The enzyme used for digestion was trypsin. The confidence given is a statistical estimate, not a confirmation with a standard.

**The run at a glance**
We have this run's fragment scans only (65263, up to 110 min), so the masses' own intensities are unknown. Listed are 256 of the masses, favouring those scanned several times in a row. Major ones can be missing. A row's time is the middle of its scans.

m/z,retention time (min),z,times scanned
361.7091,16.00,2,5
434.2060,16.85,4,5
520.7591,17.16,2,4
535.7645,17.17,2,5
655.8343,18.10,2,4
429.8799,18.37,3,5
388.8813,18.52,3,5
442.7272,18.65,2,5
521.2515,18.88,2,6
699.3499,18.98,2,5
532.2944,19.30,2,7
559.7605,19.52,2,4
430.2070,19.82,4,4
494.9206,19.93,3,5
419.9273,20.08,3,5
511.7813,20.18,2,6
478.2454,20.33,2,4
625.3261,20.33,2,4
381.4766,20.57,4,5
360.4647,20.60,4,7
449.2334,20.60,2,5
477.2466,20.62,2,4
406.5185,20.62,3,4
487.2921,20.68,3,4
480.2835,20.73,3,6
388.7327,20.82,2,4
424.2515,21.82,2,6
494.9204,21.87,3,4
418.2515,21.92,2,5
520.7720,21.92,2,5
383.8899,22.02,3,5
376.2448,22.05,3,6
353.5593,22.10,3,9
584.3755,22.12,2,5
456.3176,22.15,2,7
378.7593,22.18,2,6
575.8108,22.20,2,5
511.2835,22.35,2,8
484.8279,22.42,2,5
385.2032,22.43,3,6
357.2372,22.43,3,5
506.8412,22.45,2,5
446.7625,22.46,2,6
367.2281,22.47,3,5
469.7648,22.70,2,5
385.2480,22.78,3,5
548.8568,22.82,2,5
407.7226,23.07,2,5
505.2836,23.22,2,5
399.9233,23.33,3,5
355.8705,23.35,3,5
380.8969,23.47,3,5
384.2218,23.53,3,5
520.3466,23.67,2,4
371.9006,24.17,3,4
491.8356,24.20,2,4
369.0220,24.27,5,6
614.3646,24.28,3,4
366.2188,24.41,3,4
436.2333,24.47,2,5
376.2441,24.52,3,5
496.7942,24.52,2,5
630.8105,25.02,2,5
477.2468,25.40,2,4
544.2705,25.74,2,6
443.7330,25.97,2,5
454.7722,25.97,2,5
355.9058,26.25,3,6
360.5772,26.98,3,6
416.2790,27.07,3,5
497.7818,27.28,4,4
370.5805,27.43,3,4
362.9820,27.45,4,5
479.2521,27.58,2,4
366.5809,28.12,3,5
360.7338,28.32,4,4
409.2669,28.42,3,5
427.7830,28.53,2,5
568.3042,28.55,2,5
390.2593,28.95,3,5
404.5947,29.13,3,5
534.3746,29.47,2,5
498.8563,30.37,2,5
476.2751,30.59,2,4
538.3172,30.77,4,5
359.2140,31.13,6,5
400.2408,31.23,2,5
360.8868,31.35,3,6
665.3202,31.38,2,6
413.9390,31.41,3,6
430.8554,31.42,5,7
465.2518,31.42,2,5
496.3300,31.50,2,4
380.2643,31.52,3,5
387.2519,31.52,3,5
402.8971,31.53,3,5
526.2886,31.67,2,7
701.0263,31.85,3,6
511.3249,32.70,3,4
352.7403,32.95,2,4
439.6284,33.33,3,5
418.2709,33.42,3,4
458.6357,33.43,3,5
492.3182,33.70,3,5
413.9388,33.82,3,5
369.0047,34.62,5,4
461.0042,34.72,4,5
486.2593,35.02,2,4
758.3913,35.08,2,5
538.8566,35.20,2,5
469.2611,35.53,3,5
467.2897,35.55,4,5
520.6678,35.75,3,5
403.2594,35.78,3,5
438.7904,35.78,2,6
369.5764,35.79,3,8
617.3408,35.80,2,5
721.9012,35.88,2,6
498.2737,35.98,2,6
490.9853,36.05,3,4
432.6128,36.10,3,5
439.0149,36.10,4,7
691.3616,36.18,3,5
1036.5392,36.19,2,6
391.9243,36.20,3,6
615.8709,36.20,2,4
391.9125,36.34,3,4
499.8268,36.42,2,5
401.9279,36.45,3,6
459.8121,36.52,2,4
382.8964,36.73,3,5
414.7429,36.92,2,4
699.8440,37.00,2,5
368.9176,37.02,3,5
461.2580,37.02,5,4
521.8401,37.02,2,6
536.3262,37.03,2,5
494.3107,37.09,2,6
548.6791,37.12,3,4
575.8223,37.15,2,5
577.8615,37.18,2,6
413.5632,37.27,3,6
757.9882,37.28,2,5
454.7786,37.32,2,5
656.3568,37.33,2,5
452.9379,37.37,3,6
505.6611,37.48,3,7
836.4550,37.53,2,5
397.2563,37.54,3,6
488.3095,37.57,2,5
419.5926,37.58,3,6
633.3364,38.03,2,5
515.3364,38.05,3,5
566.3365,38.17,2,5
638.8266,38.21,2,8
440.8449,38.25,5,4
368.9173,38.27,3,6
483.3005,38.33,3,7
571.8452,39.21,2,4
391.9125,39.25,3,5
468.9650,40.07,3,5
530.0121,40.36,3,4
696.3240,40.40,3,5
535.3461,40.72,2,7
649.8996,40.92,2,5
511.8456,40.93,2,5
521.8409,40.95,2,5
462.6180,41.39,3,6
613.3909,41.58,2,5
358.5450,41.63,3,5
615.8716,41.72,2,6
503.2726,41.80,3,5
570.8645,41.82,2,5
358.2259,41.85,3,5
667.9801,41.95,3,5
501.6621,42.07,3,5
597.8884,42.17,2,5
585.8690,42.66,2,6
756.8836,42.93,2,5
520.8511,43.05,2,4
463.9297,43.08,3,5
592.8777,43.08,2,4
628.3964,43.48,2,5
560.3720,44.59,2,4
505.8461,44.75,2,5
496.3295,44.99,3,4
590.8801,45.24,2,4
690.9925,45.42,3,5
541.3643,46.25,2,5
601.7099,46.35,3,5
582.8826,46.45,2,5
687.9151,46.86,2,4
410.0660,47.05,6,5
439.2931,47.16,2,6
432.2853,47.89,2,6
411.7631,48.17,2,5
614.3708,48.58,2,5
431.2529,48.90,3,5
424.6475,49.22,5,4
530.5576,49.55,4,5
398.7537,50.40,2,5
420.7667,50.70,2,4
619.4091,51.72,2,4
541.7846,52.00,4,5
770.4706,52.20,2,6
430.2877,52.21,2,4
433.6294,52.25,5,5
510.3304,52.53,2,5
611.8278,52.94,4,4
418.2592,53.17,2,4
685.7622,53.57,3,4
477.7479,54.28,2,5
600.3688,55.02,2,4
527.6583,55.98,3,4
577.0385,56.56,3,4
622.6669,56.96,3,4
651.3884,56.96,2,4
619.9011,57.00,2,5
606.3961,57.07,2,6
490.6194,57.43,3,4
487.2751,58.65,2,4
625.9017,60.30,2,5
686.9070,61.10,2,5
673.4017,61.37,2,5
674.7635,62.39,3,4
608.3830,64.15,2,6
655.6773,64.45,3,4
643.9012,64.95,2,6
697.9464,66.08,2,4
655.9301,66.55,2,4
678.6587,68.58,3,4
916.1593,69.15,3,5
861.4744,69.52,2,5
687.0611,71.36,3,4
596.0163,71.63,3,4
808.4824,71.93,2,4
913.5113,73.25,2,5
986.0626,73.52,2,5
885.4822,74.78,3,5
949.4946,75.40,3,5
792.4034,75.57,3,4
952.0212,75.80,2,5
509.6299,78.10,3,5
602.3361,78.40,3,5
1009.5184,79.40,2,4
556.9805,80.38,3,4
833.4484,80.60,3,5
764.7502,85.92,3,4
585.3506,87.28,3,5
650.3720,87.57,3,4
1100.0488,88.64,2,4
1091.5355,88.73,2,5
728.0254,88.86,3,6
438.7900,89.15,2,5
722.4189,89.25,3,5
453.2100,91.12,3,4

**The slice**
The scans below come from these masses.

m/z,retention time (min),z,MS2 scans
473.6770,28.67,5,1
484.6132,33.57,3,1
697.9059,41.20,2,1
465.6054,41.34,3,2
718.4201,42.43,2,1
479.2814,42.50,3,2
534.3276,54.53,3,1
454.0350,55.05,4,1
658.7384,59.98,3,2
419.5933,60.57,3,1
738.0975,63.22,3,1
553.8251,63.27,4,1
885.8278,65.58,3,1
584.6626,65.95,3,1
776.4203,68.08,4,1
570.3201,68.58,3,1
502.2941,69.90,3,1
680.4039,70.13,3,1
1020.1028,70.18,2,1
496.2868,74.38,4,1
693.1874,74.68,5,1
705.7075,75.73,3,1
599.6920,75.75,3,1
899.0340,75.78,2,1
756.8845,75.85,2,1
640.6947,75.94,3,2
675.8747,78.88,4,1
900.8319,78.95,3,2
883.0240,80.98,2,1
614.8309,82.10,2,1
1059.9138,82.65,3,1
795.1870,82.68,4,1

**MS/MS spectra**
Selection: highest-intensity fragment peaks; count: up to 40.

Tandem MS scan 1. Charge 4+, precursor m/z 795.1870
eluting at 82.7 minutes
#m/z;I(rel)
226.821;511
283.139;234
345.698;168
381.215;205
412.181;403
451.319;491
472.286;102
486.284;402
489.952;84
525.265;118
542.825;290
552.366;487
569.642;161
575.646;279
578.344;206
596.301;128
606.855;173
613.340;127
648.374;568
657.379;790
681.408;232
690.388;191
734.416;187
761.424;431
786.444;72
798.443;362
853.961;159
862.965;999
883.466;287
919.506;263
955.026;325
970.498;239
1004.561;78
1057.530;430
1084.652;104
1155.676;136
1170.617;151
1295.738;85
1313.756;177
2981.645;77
Candidate: [TMTpro]-TFHAPLIAGTPGQELAVISSSDETK[TMTpro] (99%)
Peak annotations:
PGQ internal	283.139
b3++	345.698
b4++	381.215
PGQE internal	412.181
y1+	451.319
b6++	486.284
PGQEL internal	525.265
b7++	542.825
y2+	552.366
b8++	578.344
PGQELA internal	596.301
b9++	606.855
b10-H2O++	648.374
b10++	657.379
y3+	681.408
b3+	690.388
b12++	734.416
b4+	761.424
b13++	798.443
b14-H2O++	853.961
b14++	862.965
y5+	883.466
b15++	919.506
b16++	955.026
y6+	970.498
b17++	1004.561
y7+	1057.530
b7+	1084.652
b8+	1155.676
y8+	1170.617
b10-H2O+	1295.738
b10+	1313.756

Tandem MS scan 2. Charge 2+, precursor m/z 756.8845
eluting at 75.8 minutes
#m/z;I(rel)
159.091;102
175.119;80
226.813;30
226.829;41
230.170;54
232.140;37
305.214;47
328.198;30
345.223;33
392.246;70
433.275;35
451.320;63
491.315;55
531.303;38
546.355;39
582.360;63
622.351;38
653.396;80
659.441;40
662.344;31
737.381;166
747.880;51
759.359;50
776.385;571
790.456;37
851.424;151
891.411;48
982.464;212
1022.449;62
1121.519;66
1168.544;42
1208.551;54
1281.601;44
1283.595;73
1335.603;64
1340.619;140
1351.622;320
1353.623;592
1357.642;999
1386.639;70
Candidate: [TMTpro]-SVMDNMWLGR (99%)
Peak annotations:
immonium W	159.091
y1+	175.119
y2+	232.140
cleaved tag	305.214
y3-NH3+	328.198
y3+	345.223
b1+	392.246
b2+	491.315
y4+	531.303
b3+	622.351
y5+	662.344
b4+	737.381
precursor-H2O++	747.880
y6-NH3+	759.359
y6+	776.385
b5+	851.424
y7+	891.411
b6+	982.464
y8+	1022.449
y9+	1121.519
b7+	1168.544

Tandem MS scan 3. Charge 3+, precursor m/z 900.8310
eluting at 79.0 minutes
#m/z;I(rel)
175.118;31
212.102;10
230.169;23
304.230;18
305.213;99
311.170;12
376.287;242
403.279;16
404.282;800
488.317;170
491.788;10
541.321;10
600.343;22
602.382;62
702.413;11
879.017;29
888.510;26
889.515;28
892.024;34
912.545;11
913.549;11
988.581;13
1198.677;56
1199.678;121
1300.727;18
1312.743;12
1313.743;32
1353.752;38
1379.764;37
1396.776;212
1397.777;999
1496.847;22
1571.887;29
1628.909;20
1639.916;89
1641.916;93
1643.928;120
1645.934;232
Candidate: [TMTpro]-TQGVTAVIENTAGQGSNLGFK[TMTpro] (60%); or anything else (40%)
Peak annotations:
cleaved tag	305.213
b10-NH3+	1300.727
Probable second peptide in the scan: [TMTpro]-VPTPNVSVVDLTVR (2+), giving y1+ 175.118, y4+ 488.317, b3+ 602.382, y6+ 702.413, y8+ 888.510, b6+ 912.545, y11+ 1198.677, b10+ 1312.743, y13+ 1396.776

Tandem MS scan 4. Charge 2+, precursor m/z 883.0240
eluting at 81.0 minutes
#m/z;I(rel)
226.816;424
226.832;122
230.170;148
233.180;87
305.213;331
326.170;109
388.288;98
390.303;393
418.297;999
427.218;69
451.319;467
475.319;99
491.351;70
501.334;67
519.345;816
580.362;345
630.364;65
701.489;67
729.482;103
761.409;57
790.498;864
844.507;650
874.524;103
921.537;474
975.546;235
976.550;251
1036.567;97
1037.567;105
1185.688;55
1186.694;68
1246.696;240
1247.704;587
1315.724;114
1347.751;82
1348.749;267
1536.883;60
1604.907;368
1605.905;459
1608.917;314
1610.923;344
Candidate: [TMTpro]-ITPLDMPIEK[TMTpro] (50%); or [TMTpro]-LTPLDMPIEK[TMTpro] (50%)
Mass alone cannot separate the I and L versions.
Peak annotations for the first candidate:
cleaved tag	305.213
PLD internal	326.170
a1+	390.303
b1+	418.297
TPLD internal	427.218
y1+	451.319
a2+	491.351
b2-H2O+	501.334
b2+	519.345
y2+	580.362
a4+	701.489
b4+	729.482
y4+	790.498
b5+	844.507
y5+	921.537
b6+	975.546
b6+ isotope	976.550
y6+	1036.567
y6+ isotope	1037.567
b8+	1185.688
b8+ isotope	1186.694
y8+	1246.696
y9+	1347.751

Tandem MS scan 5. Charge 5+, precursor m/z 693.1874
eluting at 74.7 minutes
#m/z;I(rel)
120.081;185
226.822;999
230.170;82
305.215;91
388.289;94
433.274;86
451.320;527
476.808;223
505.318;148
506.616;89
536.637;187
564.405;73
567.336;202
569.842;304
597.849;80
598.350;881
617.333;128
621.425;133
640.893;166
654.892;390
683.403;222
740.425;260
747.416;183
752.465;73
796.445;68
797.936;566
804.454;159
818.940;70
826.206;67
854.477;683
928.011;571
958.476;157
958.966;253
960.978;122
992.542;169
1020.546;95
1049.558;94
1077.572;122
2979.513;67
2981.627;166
Candidate: [TMTpro]-GASK[TMTpro]GEGLGNQFLTNIRETEAIGHVVR (99%)
Peak annotations:
immonium F	120.081
cleaved tag	305.215
b2+	433.274
b4++	476.808
b5++	505.318
y5+	567.336
b6++	569.842
b7++	598.350
b8++	654.892
b9++	683.403
b10++	740.425
y13++	747.416
y14++	797.936
b11++	804.454
y15++	854.477
y16++	928.011
y19++	1077.572

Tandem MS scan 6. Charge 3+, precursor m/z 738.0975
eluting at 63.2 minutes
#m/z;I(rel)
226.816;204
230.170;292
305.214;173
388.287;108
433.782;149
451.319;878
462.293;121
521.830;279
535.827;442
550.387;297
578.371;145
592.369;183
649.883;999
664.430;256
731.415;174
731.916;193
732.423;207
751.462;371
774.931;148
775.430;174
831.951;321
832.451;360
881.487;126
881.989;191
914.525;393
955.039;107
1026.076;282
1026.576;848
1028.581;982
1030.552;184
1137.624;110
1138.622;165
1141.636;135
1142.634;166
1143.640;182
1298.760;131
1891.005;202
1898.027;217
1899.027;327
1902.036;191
Candidate: [TMTpro]-K[TMTpro]EGFIDYSNVK[TMTpro] (99%)
Peak annotations:
cleaved tag	305.214
b2++	433.782
y1+	451.319
b3++	462.293
b4++	535.827
y2+	550.387
b5++	592.369
b6++	649.883
y3+	664.430
b7++	731.415
b7++ isotope	731.916
precursor-NH3+++	732.423
y4+	751.462
b8++	774.931
b8++ isotope	775.430
b9++	831.951
b9++ isotope	832.451
b10++	881.487
b10++ isotope	881.989
y5+	914.525
y7+	1142.634
y7+ isotope	1143.640
b6+	1298.760

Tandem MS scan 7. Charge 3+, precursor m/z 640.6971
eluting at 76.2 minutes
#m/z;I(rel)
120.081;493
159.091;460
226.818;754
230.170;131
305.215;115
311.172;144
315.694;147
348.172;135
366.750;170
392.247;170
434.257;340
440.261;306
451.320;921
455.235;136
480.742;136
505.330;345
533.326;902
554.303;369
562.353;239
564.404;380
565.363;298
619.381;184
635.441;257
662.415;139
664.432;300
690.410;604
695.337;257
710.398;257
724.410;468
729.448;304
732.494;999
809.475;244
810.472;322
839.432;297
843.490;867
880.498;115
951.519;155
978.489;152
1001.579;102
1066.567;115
Candidate: [TMTpro]-M[Oxidation]QDLTSFIVNK[TMTpro] (90%)
Peak annotations:
immonium F	120.081
cleaved tag	305.215
y1+	451.320
y2+	565.363
y3+	664.432
b3+	695.337
b6-H2O+	978.489

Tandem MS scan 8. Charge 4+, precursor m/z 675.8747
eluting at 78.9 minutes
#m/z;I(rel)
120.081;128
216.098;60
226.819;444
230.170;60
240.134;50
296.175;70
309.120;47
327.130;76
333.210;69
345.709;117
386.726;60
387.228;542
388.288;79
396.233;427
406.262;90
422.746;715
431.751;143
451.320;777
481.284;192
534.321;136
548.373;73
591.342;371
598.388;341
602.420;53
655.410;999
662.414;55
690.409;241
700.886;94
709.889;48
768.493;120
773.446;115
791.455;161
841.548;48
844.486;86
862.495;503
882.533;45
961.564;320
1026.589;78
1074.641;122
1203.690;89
Candidate: [TMTpro]-TQGVTAVIENTAGQGSNLGFK[TMTpro] (99%)
Peak annotations:
immonium F	120.081
NT internal	216.098
b1+	406.262
y1+	451.320
b2+	534.321
b3+	591.342
y2+	598.388
y3+	655.410
a4+	662.414
b4+	690.409
y4+	768.493
b5-H2O+	773.446
b5+	791.455
b6-H2O+	844.486
b6+	862.495
y5+	882.533
b7+	961.564
y7+	1026.589
b8+	1074.641
b9+	1203.690

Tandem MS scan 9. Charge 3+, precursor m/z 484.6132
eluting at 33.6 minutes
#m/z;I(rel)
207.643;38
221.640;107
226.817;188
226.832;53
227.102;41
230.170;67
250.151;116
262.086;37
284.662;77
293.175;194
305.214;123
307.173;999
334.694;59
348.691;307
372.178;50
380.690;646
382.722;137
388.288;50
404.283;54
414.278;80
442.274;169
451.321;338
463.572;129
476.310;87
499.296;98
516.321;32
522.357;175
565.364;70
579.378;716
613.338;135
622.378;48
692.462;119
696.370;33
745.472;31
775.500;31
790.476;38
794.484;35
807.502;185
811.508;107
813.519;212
Candidate: [TMTpro]-HGNM[Oxidation]LGAK[TMTpro] (99%)
Peak annotations:
b1++	221.640
b2++	250.151
NM[Oxidation] internal	262.086
cleaved tag	305.214
b3++	307.173
b4-NH3++	372.178
b4++	380.690
a1+	414.278
b1+	442.274
y1+	451.321
b2+	499.296
y2+	522.357
y3+	579.378
b3+	613.338
y4+	692.462
y5-CH4SO+	775.500

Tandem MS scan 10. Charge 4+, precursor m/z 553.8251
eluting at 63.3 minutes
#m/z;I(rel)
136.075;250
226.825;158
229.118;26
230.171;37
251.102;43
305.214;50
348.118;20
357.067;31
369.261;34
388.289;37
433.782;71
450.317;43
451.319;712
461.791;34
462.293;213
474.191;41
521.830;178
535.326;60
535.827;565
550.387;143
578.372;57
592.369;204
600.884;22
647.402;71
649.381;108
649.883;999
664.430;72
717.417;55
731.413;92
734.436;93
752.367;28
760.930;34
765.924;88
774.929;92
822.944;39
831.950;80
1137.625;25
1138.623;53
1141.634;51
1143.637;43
Same neutral mass as scan 6, at another charge and at about the same time. Recurring here: that scan's b5++, b6++, b7++, b8++, b9++, y1+, y2+ and y3+.
Candidate: [TMTpro]-K[TMTpro]EGFIDYSNVK[TMTpro] (99%)
Peak annotations:
immonium Y	136.075
ID internal	229.118
YS internal	251.102
cleaved tag	305.214
b1++	369.261
b2++	433.782
y1+	451.319
b3++	462.293
b4++	535.827
y2+	550.387
b5++	592.369
y3-NH3+	647.402
b6++	649.883
y3+	664.430
b7++	731.413
y4-NH3+	734.436
b8-H2O++	765.924
b8++	774.929
b9-H2O++	822.944
b9++	831.950

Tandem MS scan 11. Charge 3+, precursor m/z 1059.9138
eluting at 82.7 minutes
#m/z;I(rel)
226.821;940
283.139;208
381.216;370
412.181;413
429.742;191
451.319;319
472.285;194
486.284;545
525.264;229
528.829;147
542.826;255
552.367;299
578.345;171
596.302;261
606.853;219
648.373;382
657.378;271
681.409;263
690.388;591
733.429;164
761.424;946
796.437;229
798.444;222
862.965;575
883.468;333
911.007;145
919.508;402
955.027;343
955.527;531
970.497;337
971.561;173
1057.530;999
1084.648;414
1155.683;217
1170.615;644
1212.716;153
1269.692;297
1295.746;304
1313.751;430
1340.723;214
The same neutral mass as scan 1, in a different charge state and at about the same time. The peaks in common include that scan's b16++, y1+, y2+, y3+, y5+, y6+, y7+ and y8+.
Candidate: [TMTpro]-TFHAPLIAGTPGQELAVISSSDETK[TMTpro] (99%)
Peak annotations:
PGQ internal	283.139
b4++	381.216
PGQE internal	412.181
b5++	429.742
y1+	451.319
b6++	486.284
PGQEL internal	525.264
b7++	542.826
y2+	552.367
b8++	578.345
PGQELA internal	596.302
b9++	606.853
b10-H2O++	648.373
b10++	657.378
y3+	681.409
b3+	690.388
a4+	733.429
b4+	761.424
y4+	796.437
b13++	798.444
b14++	862.965
y5+	883.468
b15++	919.508
b16++	955.027
b16++ isotope	955.527
y6+	970.497
b6+	971.561
y7+	1057.530
b7+	1084.648
b8+	1155.683
y8+	1170.615
y9+	1269.692
b10-H2O+	1295.746
b10+	1313.751
y10+	1340.723

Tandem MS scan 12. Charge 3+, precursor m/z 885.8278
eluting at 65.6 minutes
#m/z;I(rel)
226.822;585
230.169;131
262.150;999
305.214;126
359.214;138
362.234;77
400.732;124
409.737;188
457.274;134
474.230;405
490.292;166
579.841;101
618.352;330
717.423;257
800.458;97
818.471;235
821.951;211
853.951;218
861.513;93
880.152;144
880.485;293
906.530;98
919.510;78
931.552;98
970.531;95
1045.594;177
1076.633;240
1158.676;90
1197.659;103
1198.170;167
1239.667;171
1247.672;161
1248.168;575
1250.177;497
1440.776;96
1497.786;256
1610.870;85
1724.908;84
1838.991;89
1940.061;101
Candidate: [TMTpro]-GQQVTLNLGSNYGLK[TMTpro]PDSR (99%)
Peak annotations:
y2+	262.150
cleaved tag	305.214
b1+	362.234
y4+	474.230
b2+	490.292
b3+	618.352
b4+	717.423
b5-H2O+	800.458
b5+	818.471
y13-H2O++	853.951
precursor-NH3+++	880.152
precursor-NH3+++ isotope	880.485
y5+	906.530
y14++	919.510
b6+	931.552
b7+	1045.594
y7+	1076.633
b8+	1158.676
b17++	1197.659
b17++ isotope	1198.170
y10+	1440.776
y11+	1497.786
y12+	1610.870
y13+	1724.908

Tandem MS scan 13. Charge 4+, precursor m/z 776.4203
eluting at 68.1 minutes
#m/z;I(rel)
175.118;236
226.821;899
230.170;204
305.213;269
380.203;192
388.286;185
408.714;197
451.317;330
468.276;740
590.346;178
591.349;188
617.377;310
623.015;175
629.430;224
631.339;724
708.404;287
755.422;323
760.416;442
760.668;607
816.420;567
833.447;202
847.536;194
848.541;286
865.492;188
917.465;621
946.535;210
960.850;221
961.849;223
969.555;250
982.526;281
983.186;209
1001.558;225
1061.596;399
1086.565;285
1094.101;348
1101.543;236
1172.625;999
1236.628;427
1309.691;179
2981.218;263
Candidate: [TMTpro]-YYQGTPSPVK[TMTpro]HPELTDM[Oxidation]VIFR (90%)
Peak annotations:
y1+	175.118
cleaved tag	305.213
b1+	468.276
y5-CH4SO+	617.377
b11+++	623.015
PVK[TMTpro] internal	629.430
b2+	631.339
precursor-CH4SO++++	760.416
precursor-CH4SO++++ isotope	760.668
b4+	816.420
y7-CH4SO+	833.447
b10++	865.492
b5+	917.465
y8-CH4SO+	946.535
y14-CH4SO++	969.555
y14++	1001.558
b7+	1101.543
y18++	1172.625
y10+	1236.628
y20-NH3++	1309.691

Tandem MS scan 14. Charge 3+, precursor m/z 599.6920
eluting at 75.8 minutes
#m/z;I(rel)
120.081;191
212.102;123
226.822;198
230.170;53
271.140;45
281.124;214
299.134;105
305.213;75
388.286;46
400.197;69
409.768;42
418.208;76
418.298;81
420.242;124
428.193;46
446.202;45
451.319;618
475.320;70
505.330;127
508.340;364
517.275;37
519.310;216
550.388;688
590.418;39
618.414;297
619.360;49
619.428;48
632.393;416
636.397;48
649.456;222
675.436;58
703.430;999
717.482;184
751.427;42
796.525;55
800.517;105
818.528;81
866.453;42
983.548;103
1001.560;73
Candidate: [TMTpro]-ISLVTLDDQGK[TMTpro] (99%)
Peak annotations:
cleaved tag	305.213
b1+	418.298
y1+	451.319
b2+	505.330
y2+	508.340
a3+	590.418
b3+	618.414
y3+	636.397
b4+	717.482
y4+	751.427
b5-H2O+	800.517
b5+	818.528
y5+	866.453

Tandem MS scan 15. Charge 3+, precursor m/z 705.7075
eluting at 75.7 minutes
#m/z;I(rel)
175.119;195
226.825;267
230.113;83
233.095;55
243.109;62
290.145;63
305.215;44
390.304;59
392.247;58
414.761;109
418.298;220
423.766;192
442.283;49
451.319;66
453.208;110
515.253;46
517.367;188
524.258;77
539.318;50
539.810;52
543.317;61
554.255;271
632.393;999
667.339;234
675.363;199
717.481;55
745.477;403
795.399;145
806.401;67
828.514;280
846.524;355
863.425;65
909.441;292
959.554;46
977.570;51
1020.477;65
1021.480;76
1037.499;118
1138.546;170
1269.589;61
Candidate: [TMTpro]-LVDITMTQNQITYDR (99%)
Peak annotations:
y1+	175.119
TQ internal	230.113
TM internal	233.095
QN internal	243.109
y2+	290.145
cleaved tag	305.215
a1+	390.304
b1+	418.298
y3+	453.208
b2+	517.367
y4+	554.255
b3+	632.393
y5+	667.339
a4+	717.481
b4+	745.477
y6+	795.399
b5-H2O+	828.514
b5+	846.524
y7+	909.441
b6-H2O+	959.554
b6+	977.570
y8-NH3+	1020.477
y8-NH3+ isotope	1021.480
y8+	1037.499
y9+	1138.546
y10+	1269.589

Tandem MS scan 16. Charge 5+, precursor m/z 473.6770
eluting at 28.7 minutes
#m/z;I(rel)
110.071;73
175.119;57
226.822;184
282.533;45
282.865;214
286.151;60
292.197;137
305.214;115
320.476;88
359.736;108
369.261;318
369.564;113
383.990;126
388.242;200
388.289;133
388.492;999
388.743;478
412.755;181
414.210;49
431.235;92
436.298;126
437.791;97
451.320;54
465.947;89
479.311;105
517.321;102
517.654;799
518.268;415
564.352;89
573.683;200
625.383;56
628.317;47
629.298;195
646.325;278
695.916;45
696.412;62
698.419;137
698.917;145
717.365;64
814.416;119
Candidate: [TMTpro]-K[TMTpro]HK[TMTpro]EDPAQSQQR (99%)
Peak annotations:
immonium H	110.071
y1+	175.119
y2-NH3+	286.151
b2+++	292.197
cleaved tag	305.214
b1++	369.261
y3-NH3+	414.210
y3+	431.235
b3+++	436.298
b2++	437.791
b4+++	479.311
b5+++	517.654
y4+	518.268
b7+++	573.683
y5-H2O+	628.317
y5-NH3+	629.298
y5+	646.325
y6+	717.365
y7+	814.416

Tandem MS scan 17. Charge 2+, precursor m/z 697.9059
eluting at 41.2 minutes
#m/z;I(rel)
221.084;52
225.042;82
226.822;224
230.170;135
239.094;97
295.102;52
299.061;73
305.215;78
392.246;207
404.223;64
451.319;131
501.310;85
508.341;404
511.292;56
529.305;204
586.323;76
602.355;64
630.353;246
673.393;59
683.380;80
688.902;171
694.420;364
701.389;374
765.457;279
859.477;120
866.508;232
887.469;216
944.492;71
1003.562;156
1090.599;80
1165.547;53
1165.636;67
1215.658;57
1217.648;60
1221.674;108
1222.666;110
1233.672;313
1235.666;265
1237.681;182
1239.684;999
Candidate: [TMTpro]-SHTAWGK[TMTpro] (99%)
Peak annotations:
cleaved tag	305.215
b1+	392.246
y1+	451.319
a2+	501.310
y2+	508.341
b2-H2O+	511.292
b2+	529.305
a3+	602.355
b3+	630.353
a4+	673.393
b4-H2O+	683.380
precursor-H2O++	688.902
y3+	694.420
b4+	701.389
y4+	765.457
a5+	859.477
y5+	866.508
b5+	887.469
b6+	944.492
y6+	1003.562

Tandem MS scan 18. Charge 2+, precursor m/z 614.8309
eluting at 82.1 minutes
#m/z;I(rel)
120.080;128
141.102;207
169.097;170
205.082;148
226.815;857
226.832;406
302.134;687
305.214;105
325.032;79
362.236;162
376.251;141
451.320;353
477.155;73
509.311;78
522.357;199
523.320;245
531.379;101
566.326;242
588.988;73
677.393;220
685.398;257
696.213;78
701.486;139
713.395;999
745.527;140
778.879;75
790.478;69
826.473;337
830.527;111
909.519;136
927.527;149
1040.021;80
Candidate: [TMTpro]-GFGFITPAD (99%)
Peak annotations:
immonium F	120.080
PA-CO internal	141.102
PA internal	169.097
y2+	205.082
y3+	302.134
cleaved tag	305.214
b1+	362.236
b3+	566.326
a4+	685.398
b4+	713.395
b5+	826.473
b6-H2O+	909.519
b6+	927.527

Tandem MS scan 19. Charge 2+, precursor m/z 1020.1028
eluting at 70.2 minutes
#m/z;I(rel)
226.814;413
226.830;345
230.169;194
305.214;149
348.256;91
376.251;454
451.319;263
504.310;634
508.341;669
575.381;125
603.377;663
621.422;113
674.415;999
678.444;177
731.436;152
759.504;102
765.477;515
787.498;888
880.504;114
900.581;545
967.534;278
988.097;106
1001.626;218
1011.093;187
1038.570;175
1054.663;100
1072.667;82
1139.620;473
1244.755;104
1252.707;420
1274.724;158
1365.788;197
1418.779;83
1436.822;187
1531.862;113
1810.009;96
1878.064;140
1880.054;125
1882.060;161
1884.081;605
Candidate: [TMTpro]-AQVAIITASDSGIGK[TMTpro] (99%)
Peak annotations:
cleaved tag	305.214
a1+	348.256
b1+	376.251
y1+	451.319
b2+	504.310
y2+	508.341
a3+	575.381
b3+	603.377
y3+	621.422
b4+	674.415
y4+	678.444
a5+	759.504
y5+	765.477
b5+	787.498
y6+	880.504
b6+	900.581
y7+	967.534
b7+	1001.626
precursor-H2O++	1011.093
y8+	1038.570
b8-H2O+	1054.663
b8+	1072.667
y9+	1139.620
y10+	1252.707
b10+	1274.724
y11+	1365.788
b12+	1418.779
y12+	1436.822
b13+	1531.862

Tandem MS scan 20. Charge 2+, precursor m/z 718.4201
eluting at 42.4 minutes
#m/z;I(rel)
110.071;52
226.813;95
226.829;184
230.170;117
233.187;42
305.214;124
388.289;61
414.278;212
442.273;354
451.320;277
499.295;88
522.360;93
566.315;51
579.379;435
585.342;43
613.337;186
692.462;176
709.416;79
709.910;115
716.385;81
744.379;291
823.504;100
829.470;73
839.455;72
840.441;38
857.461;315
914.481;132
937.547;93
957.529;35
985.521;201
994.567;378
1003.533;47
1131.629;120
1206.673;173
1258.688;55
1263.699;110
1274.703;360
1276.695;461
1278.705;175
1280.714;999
Relative to scan 9, this peptide measures about 15.99 Da lighter. Shared peaks include that scan's b1+, b2+, b3+, y1+, y2+, y3+ and y4+.
Candidate: [TMTpro]-HGNMLGAK[TMTpro] (99%)
Peak annotations:
immonium H	110.071
cleaved tag	305.214
a1+	414.278
b1+	442.273
y1+	451.320
b2+	499.295
y2+	522.360
y3+	579.379
a3+	585.342
b3+	613.337
y4+	692.462
precursor-H2O++	709.416
precursor-NH3++	709.910
a4+	716.385
b4+	744.379
y5+	823.504
a5+	829.470
b5-H2O+	839.455
b5-NH3+	840.441
b5+	857.461
b6+	914.481
y6+	937.547
a7+	957.529
b7+	985.521
y7+	994.567

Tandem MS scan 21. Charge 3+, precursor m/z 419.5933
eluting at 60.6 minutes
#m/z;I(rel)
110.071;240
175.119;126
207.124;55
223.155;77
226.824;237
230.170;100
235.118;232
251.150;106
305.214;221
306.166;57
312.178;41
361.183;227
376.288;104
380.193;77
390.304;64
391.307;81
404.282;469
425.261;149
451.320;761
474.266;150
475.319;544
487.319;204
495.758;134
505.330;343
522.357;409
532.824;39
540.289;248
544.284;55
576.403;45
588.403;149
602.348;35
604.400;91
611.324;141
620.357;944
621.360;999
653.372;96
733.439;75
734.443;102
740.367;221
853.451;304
Candidate: [TMTpro]-ISVIDLHR (90%); or [TMTpro]-LSVIDLHR (5%)
Mass alone cannot separate the I and L versions.
Peak annotations for the first candidate:
immonium H	110.071
y1+	175.119
cleaved tag	305.214
y2+	312.178
a1+	390.304
y3+	425.261
b2-H2O+	487.319
b2+	505.330
b7-H2O++	532.824
y4+	540.289
a3+	576.403
b3+	604.400
y5+	653.372
Probable second peptide in the scan: [TMTpro]-VALPHLEHLGER (4+), giving y3+ 361.183, y4+ 474.266, b2+ 475.319, b3+ 588.403, y5+ 611.324, y6+ 740.367, y7+ 853.451

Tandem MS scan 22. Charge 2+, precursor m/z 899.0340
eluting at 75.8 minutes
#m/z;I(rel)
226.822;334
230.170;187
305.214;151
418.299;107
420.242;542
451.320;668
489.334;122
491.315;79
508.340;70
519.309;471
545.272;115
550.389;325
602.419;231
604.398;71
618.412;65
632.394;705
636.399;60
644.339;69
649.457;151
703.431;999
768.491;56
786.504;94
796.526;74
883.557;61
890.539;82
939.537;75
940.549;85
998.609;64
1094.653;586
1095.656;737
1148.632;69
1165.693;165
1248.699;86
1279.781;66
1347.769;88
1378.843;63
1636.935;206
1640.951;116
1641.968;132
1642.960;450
Candidate: [TMTpro]-DVLAPGGSFVVK[TMTpro] (90%)
Peak annotations:
cleaved tag	305.214
b1+	420.242
y1+	451.320
a2+	491.315
b2+	519.309
PGGSFV internal	545.272
y2+	550.389
a3+	604.398
b3+	632.394
y3+	649.457
b4+	703.431
y4+	796.526
y5+	883.557
y8+	1094.653
y8+ isotope	1095.656
b9+	1148.632
y9+	1165.693

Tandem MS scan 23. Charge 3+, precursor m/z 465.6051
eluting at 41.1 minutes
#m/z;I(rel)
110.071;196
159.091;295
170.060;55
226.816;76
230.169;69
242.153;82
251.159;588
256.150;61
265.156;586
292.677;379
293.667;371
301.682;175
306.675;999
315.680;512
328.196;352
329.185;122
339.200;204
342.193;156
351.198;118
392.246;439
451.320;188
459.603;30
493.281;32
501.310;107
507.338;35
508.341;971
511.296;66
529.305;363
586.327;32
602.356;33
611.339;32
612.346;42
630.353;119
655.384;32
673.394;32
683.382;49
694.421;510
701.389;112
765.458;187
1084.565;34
Same neutral mass as scan 17, at another charge and at about the same time. The peaks in common include that scan's b1+, b2+, b3+, b4+, y1+, y2+, y3+ and y4+.
Candidate: [TMTpro]-SHTAWGK[TMTpro] (99%)
Peak annotations:
immonium H	110.071
immonium W	159.091
b2-H2O++	256.150
b2++	265.156
b3-H2O++	306.675
b3++	315.680
y3-NH3++	339.200
b4-H2O++	342.193
b4++	351.198
b1+	392.246
y1+	451.320
precursor-H2O+++	459.603
y6-H2O++	493.281
a2+	501.310
y2+	508.341
b2-H2O+	511.296
b2+	529.305
a3+	602.356
b3-H2O+	612.346
b3+	630.353
a4+	673.394
b4-H2O+	683.382
y3+	694.421
b4+	701.389
y4+	765.458

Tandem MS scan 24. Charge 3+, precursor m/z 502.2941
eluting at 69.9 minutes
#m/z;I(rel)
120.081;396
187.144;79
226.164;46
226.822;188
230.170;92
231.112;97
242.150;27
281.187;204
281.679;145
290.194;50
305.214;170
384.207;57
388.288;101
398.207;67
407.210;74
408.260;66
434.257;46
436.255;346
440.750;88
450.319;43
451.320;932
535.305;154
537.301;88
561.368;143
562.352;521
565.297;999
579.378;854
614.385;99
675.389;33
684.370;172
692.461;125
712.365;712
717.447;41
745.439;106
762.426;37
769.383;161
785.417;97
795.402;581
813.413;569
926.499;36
Candidate: [TMTpro]-MEFTIQK[TMTpro] (99%)
Peak annotations:
immonium F	120.081
y1++	226.164
IQ internal	242.150
y2-NH3++	281.679
y2++	290.194
cleaved tag	305.214
a1+	408.260
b1+	436.255
y1+	451.320
a2+	537.301
y2-H2O+	561.368
y2-NH3+	562.352
b2+	565.297
y2+	579.378
a3+	684.370
y3+	692.461
b3+	712.365
a4+	785.417
b4-H2O+	795.402
b4+	813.413
b5+	926.499

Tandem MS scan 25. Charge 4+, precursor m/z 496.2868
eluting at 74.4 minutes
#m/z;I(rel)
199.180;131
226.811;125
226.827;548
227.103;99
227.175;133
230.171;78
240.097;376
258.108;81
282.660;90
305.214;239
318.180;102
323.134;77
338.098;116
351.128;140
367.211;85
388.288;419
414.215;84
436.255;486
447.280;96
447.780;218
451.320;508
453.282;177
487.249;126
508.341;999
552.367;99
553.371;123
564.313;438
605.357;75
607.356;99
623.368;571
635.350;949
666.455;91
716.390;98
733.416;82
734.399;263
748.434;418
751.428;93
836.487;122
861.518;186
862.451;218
Candidate: [TMTpro]-MQALLLEQQDGK[TMTpro] (90%); or [TMTpro]-MQALILEQQDGK[TMTpro] (10%)
Mass alone cannot separate the I and L versions.
Peak annotations for the first candidate:
LL-CO internal	199.180
LL internal	227.175
EQ-H2O internal	240.097
EQ internal	258.108
cleaved tag	305.214
y4-H2O++	367.211
b1+	436.255
y1+	451.320
y2+	508.341
b2+	564.313
y3-H2O+	605.357
a3+	607.356
y3+	623.368
b3+	635.350
y4-H2O+	733.416
y4-NH3+	734.399
b4+	748.434
y4+	751.428
b5+	861.518
y5-NH3+	862.451

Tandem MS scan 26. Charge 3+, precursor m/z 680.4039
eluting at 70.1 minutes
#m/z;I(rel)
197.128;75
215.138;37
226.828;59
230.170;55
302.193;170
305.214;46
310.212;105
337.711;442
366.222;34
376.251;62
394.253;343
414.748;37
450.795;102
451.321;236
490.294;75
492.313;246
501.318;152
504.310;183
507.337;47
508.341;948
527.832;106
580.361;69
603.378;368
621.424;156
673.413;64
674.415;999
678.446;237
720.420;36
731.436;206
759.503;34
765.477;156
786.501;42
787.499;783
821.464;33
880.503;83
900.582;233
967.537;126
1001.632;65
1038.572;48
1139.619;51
The same neutral mass as scan 19, at another charge and at about the same time. Shared peaks include scan 19's y2+, y3+, y4+, y5+, y6+, y7+, y8+ and y9+.
Candidate: [TMTpro]-AQVAIITASDSGIGK[TMTpro] (99%)
Peak annotations:
IT-H2O internal	197.128
IT internal	215.138
cleaved tag	305.214
b1+	376.251
y1+	451.321
b2+	504.310
y2+	508.341
b3+	603.378
y3+	621.424
b4+	674.415
y4+	678.446
a5+	759.503
y5+	765.477
b5+	787.499
y6+	880.503
b6+	900.582
y7+	967.537
b7+	1001.632
y8+	1038.572
y9+	1139.619

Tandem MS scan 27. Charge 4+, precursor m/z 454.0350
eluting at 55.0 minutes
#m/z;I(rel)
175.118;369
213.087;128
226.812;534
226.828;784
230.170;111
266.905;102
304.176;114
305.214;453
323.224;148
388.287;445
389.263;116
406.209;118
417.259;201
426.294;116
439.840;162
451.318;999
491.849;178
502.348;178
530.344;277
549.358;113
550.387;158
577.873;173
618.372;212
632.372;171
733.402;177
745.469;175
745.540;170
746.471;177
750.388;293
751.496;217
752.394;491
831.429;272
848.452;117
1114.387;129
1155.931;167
Candidate: RFLLEGDK[TMTpro]VK[TMTpro] (99%)
Peak annotations:
b2+	304.176
cleaved tag	305.214
a3+	389.263
b3+	417.259
y1+	451.318
y3++	491.849
a4+	502.348
b4+	530.344
y4++	549.358
y2+	550.387
y5++	577.873
b8++	632.372
y8-H2O++	746.471
b7+	831.429

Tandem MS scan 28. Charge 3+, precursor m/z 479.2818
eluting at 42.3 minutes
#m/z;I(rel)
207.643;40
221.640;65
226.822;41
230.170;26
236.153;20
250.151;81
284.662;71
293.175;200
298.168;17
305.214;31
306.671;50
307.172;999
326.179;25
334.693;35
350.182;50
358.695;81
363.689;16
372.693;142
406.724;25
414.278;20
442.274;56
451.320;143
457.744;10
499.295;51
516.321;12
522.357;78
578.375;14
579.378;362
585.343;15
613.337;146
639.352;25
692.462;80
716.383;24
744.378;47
The same neutral mass as scan 20, at another charge and at about the same time. Shared peaks include scan 20's b1+, b2+, b3+, b4+, y1+, y2+, y3+ and y4+.
Candidate: [TMTpro]-HGNMLGAK[TMTpro] (99%)
Peak annotations:
b1++	221.640
b2++	250.151
b3-H2O++	298.168
cleaved tag	305.214
b3++	307.172
b4-H2O++	363.689
b4++	372.693
a1+	414.278
b1+	442.274
y1+	451.320
b6++	457.744
b2+	499.295
y2+	522.357
y3+	579.378
a3+	585.343
b3+	613.337
y4+	692.462
a4+	716.383
b4+	744.378

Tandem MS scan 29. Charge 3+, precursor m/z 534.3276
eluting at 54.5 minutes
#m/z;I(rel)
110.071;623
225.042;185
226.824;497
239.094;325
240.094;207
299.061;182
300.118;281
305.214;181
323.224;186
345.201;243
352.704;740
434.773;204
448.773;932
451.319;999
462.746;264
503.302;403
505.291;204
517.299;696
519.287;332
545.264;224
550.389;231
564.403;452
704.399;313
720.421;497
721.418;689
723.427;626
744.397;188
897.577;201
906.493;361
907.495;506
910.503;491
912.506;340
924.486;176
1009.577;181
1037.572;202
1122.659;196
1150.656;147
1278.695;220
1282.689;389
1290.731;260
Candidate: [TMTpro]-RGADGYLLK[TMTpro] (98%)
Peak annotations:
cleaved tag	305.214
b4++	352.704
y1+	451.319
b6++	462.746
b7++	519.287
y2+	564.403
b4+	704.399
b5-NH3+	744.397
y5+	897.577
b6+	924.486
a7+	1009.577
b7+	1037.572
a8+	1122.659
b8+	1150.656

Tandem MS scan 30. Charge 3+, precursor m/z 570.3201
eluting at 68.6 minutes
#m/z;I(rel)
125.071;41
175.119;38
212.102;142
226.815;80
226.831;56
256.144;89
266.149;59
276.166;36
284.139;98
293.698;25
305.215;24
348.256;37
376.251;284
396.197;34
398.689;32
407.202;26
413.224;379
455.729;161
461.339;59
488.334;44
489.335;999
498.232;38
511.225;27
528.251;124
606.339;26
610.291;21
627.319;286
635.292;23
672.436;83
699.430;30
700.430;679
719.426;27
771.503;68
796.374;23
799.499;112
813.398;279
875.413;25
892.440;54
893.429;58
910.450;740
Candidate: [TMTpro]-ALPNVPWVDHTR (99%)
Peak annotations:
y1+	175.119
PN internal	212.102
PW-CO internal	256.144
y2+	276.166
PW internal	284.139
cleaved tag	305.215
a1+	348.256
b1+	376.251
y3-NH3+	396.197
y6-NH3++	398.689
y6++	407.202
y3+	413.224
y7++	455.729
a2+	461.339
b2+	489.335
PWVD internal	498.232
y4-NH3+	511.225
y4+	528.251
y5-NH3+	610.291
y5+	627.319
PWVDH internal	635.292
a4+	672.436
b4+	700.430
a5+	771.503
y6-NH3+	796.374
b5+	799.499
y6+	813.398
y7-H2O+	892.440
y7-NH3+	893.429
y7+	910.450

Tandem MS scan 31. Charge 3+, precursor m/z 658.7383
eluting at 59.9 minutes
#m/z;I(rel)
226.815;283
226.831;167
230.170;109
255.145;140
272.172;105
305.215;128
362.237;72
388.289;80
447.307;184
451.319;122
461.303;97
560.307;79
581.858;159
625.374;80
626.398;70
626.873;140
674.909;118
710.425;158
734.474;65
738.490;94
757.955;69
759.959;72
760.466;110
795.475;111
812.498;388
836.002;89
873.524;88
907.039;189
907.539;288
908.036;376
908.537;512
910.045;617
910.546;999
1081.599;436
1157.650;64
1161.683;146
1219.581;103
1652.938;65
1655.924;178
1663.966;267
Candidate: [TMTpro]-GVK[TMTpro]PGDSVAVALPR (99%)
Peak annotations:
y2-NH3+	255.145
y2+	272.172
cleaved tag	305.215
b1+	362.237
b3++	447.307
b2+	461.303
b6++	581.858
b7++	625.374
y6+	626.398
b8++	674.909
b9++	710.425
b10++	759.959
b10++ isotope	760.466
b11++	795.475
y8+	812.498
y11+	1081.599

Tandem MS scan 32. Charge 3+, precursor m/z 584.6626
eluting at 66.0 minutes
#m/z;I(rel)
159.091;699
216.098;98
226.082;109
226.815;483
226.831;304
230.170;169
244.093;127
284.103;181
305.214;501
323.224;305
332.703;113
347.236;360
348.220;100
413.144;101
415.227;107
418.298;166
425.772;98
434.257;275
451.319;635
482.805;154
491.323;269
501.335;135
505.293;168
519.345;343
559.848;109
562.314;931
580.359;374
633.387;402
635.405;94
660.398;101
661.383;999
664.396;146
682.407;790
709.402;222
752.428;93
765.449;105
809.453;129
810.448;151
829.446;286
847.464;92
Candidate: [TMTpro]-LTYM[Oxidation]LTEEK[TMTpro] (65%); or [TMTpro]-LTYM[Oxidation]ITEEK[TMTpro] (35%)
Mass alone cannot separate the I and L versions.
Peak annotations for the first candidate:
cleaved tag	305.214
b1+	418.298
y1+	451.319
b2-H2O+	501.335
b2+	519.345
y2+	580.359
b3-H2O+	664.396
b3+	682.407
y3+	709.402
b4-CH4SO+	765.449
y4+	810.448
b4+	829.446

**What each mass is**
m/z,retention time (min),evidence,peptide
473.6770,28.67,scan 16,[TMTpro]-K[TMTpro]HK[TMTpro]EDPAQSQQR
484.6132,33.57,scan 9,[TMTpro]-HGNM[Oxidation]LGAK[TMTpro]
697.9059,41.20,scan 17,[TMTpro]-SHTAWGK[TMTpro]
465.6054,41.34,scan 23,[TMTpro]-SHTAWGK[TMTpro]
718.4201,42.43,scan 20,[TMTpro]-HGNMLGAK[TMTpro]
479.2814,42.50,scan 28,[TMTpro]-HGNMLGAK[TMTpro]
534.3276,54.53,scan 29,[TMTpro]-RGADGYLLK[TMTpro]
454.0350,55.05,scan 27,RFLLEGDK[TMTpro]VK[TMTpro]
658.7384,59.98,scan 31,[TMTpro]-GVK[TMTpro]PGDSVAVALPR
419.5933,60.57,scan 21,[TMTpro]-ISVIDLHR
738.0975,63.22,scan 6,[TMTpro]-K[TMTpro]EGFIDYSNVK[TMTpro]
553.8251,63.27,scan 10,[TMTpro]-K[TMTpro]EGFIDYSNVK[TMTpro]
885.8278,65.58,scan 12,[TMTpro]-GQQVTLNLGSNYGLK[TMTpro]PDSR
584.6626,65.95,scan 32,[TMTpro]-LTYM[Oxidation]LTEEK[TMTpro] (I or L uncertain)
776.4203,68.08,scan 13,[TMTpro]-YYQGTPSPVK[TMTpro]HPELTDM[Oxidation]VIFR
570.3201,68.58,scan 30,[TMTpro]-ALPNVPWVDHTR
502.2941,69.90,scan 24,[TMTpro]-MEFTIQK[TMTpro]
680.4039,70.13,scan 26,[TMTpro]-AQVAIITASDSGIGK[TMTpro]
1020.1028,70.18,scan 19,[TMTpro]-AQVAIITASDSGIGK[TMTpro]
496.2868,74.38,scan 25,[TMTpro]-MQALLLEQQDGK[TMTpro]
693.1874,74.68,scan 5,[TMTpro]-GASK[TMTpro]GEGLGNQFLTNIRETEAIGHVVR
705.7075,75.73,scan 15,[TMTpro]-LVDITMTQNQITYDR
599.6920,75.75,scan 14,[TMTpro]-ISLVTLDDQGK[TMTpro]
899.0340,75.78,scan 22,[TMTpro]-DVLAPGGSFVVK[TMTpro]
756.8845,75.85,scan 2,[TMTpro]-SVMDNMWLGR
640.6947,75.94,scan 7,[TMTpro]-M[Oxidation]QDLTSFIVNK[TMTpro]
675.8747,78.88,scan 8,[TMTpro]-TQGVTAVIENTAGQGSNLGFK[TMTpro]
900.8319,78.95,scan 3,[TMTpro]-TQGVTAVIENTAGQGSNLGFK[TMTpro] (uncertain)
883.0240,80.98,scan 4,[TMTpro]-ITPLDMPIEK[TMTpro] (I or L uncertain)
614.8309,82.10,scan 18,[TMTpro]-GFGFITPAD
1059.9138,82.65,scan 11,[TMTpro]-TFHAPLIAGTPGQELAVISSSDETK[TMTpro]
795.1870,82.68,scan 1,[TMTpro]-TFHAPLIAGTPGQELAVISSSDETK[TMTpro]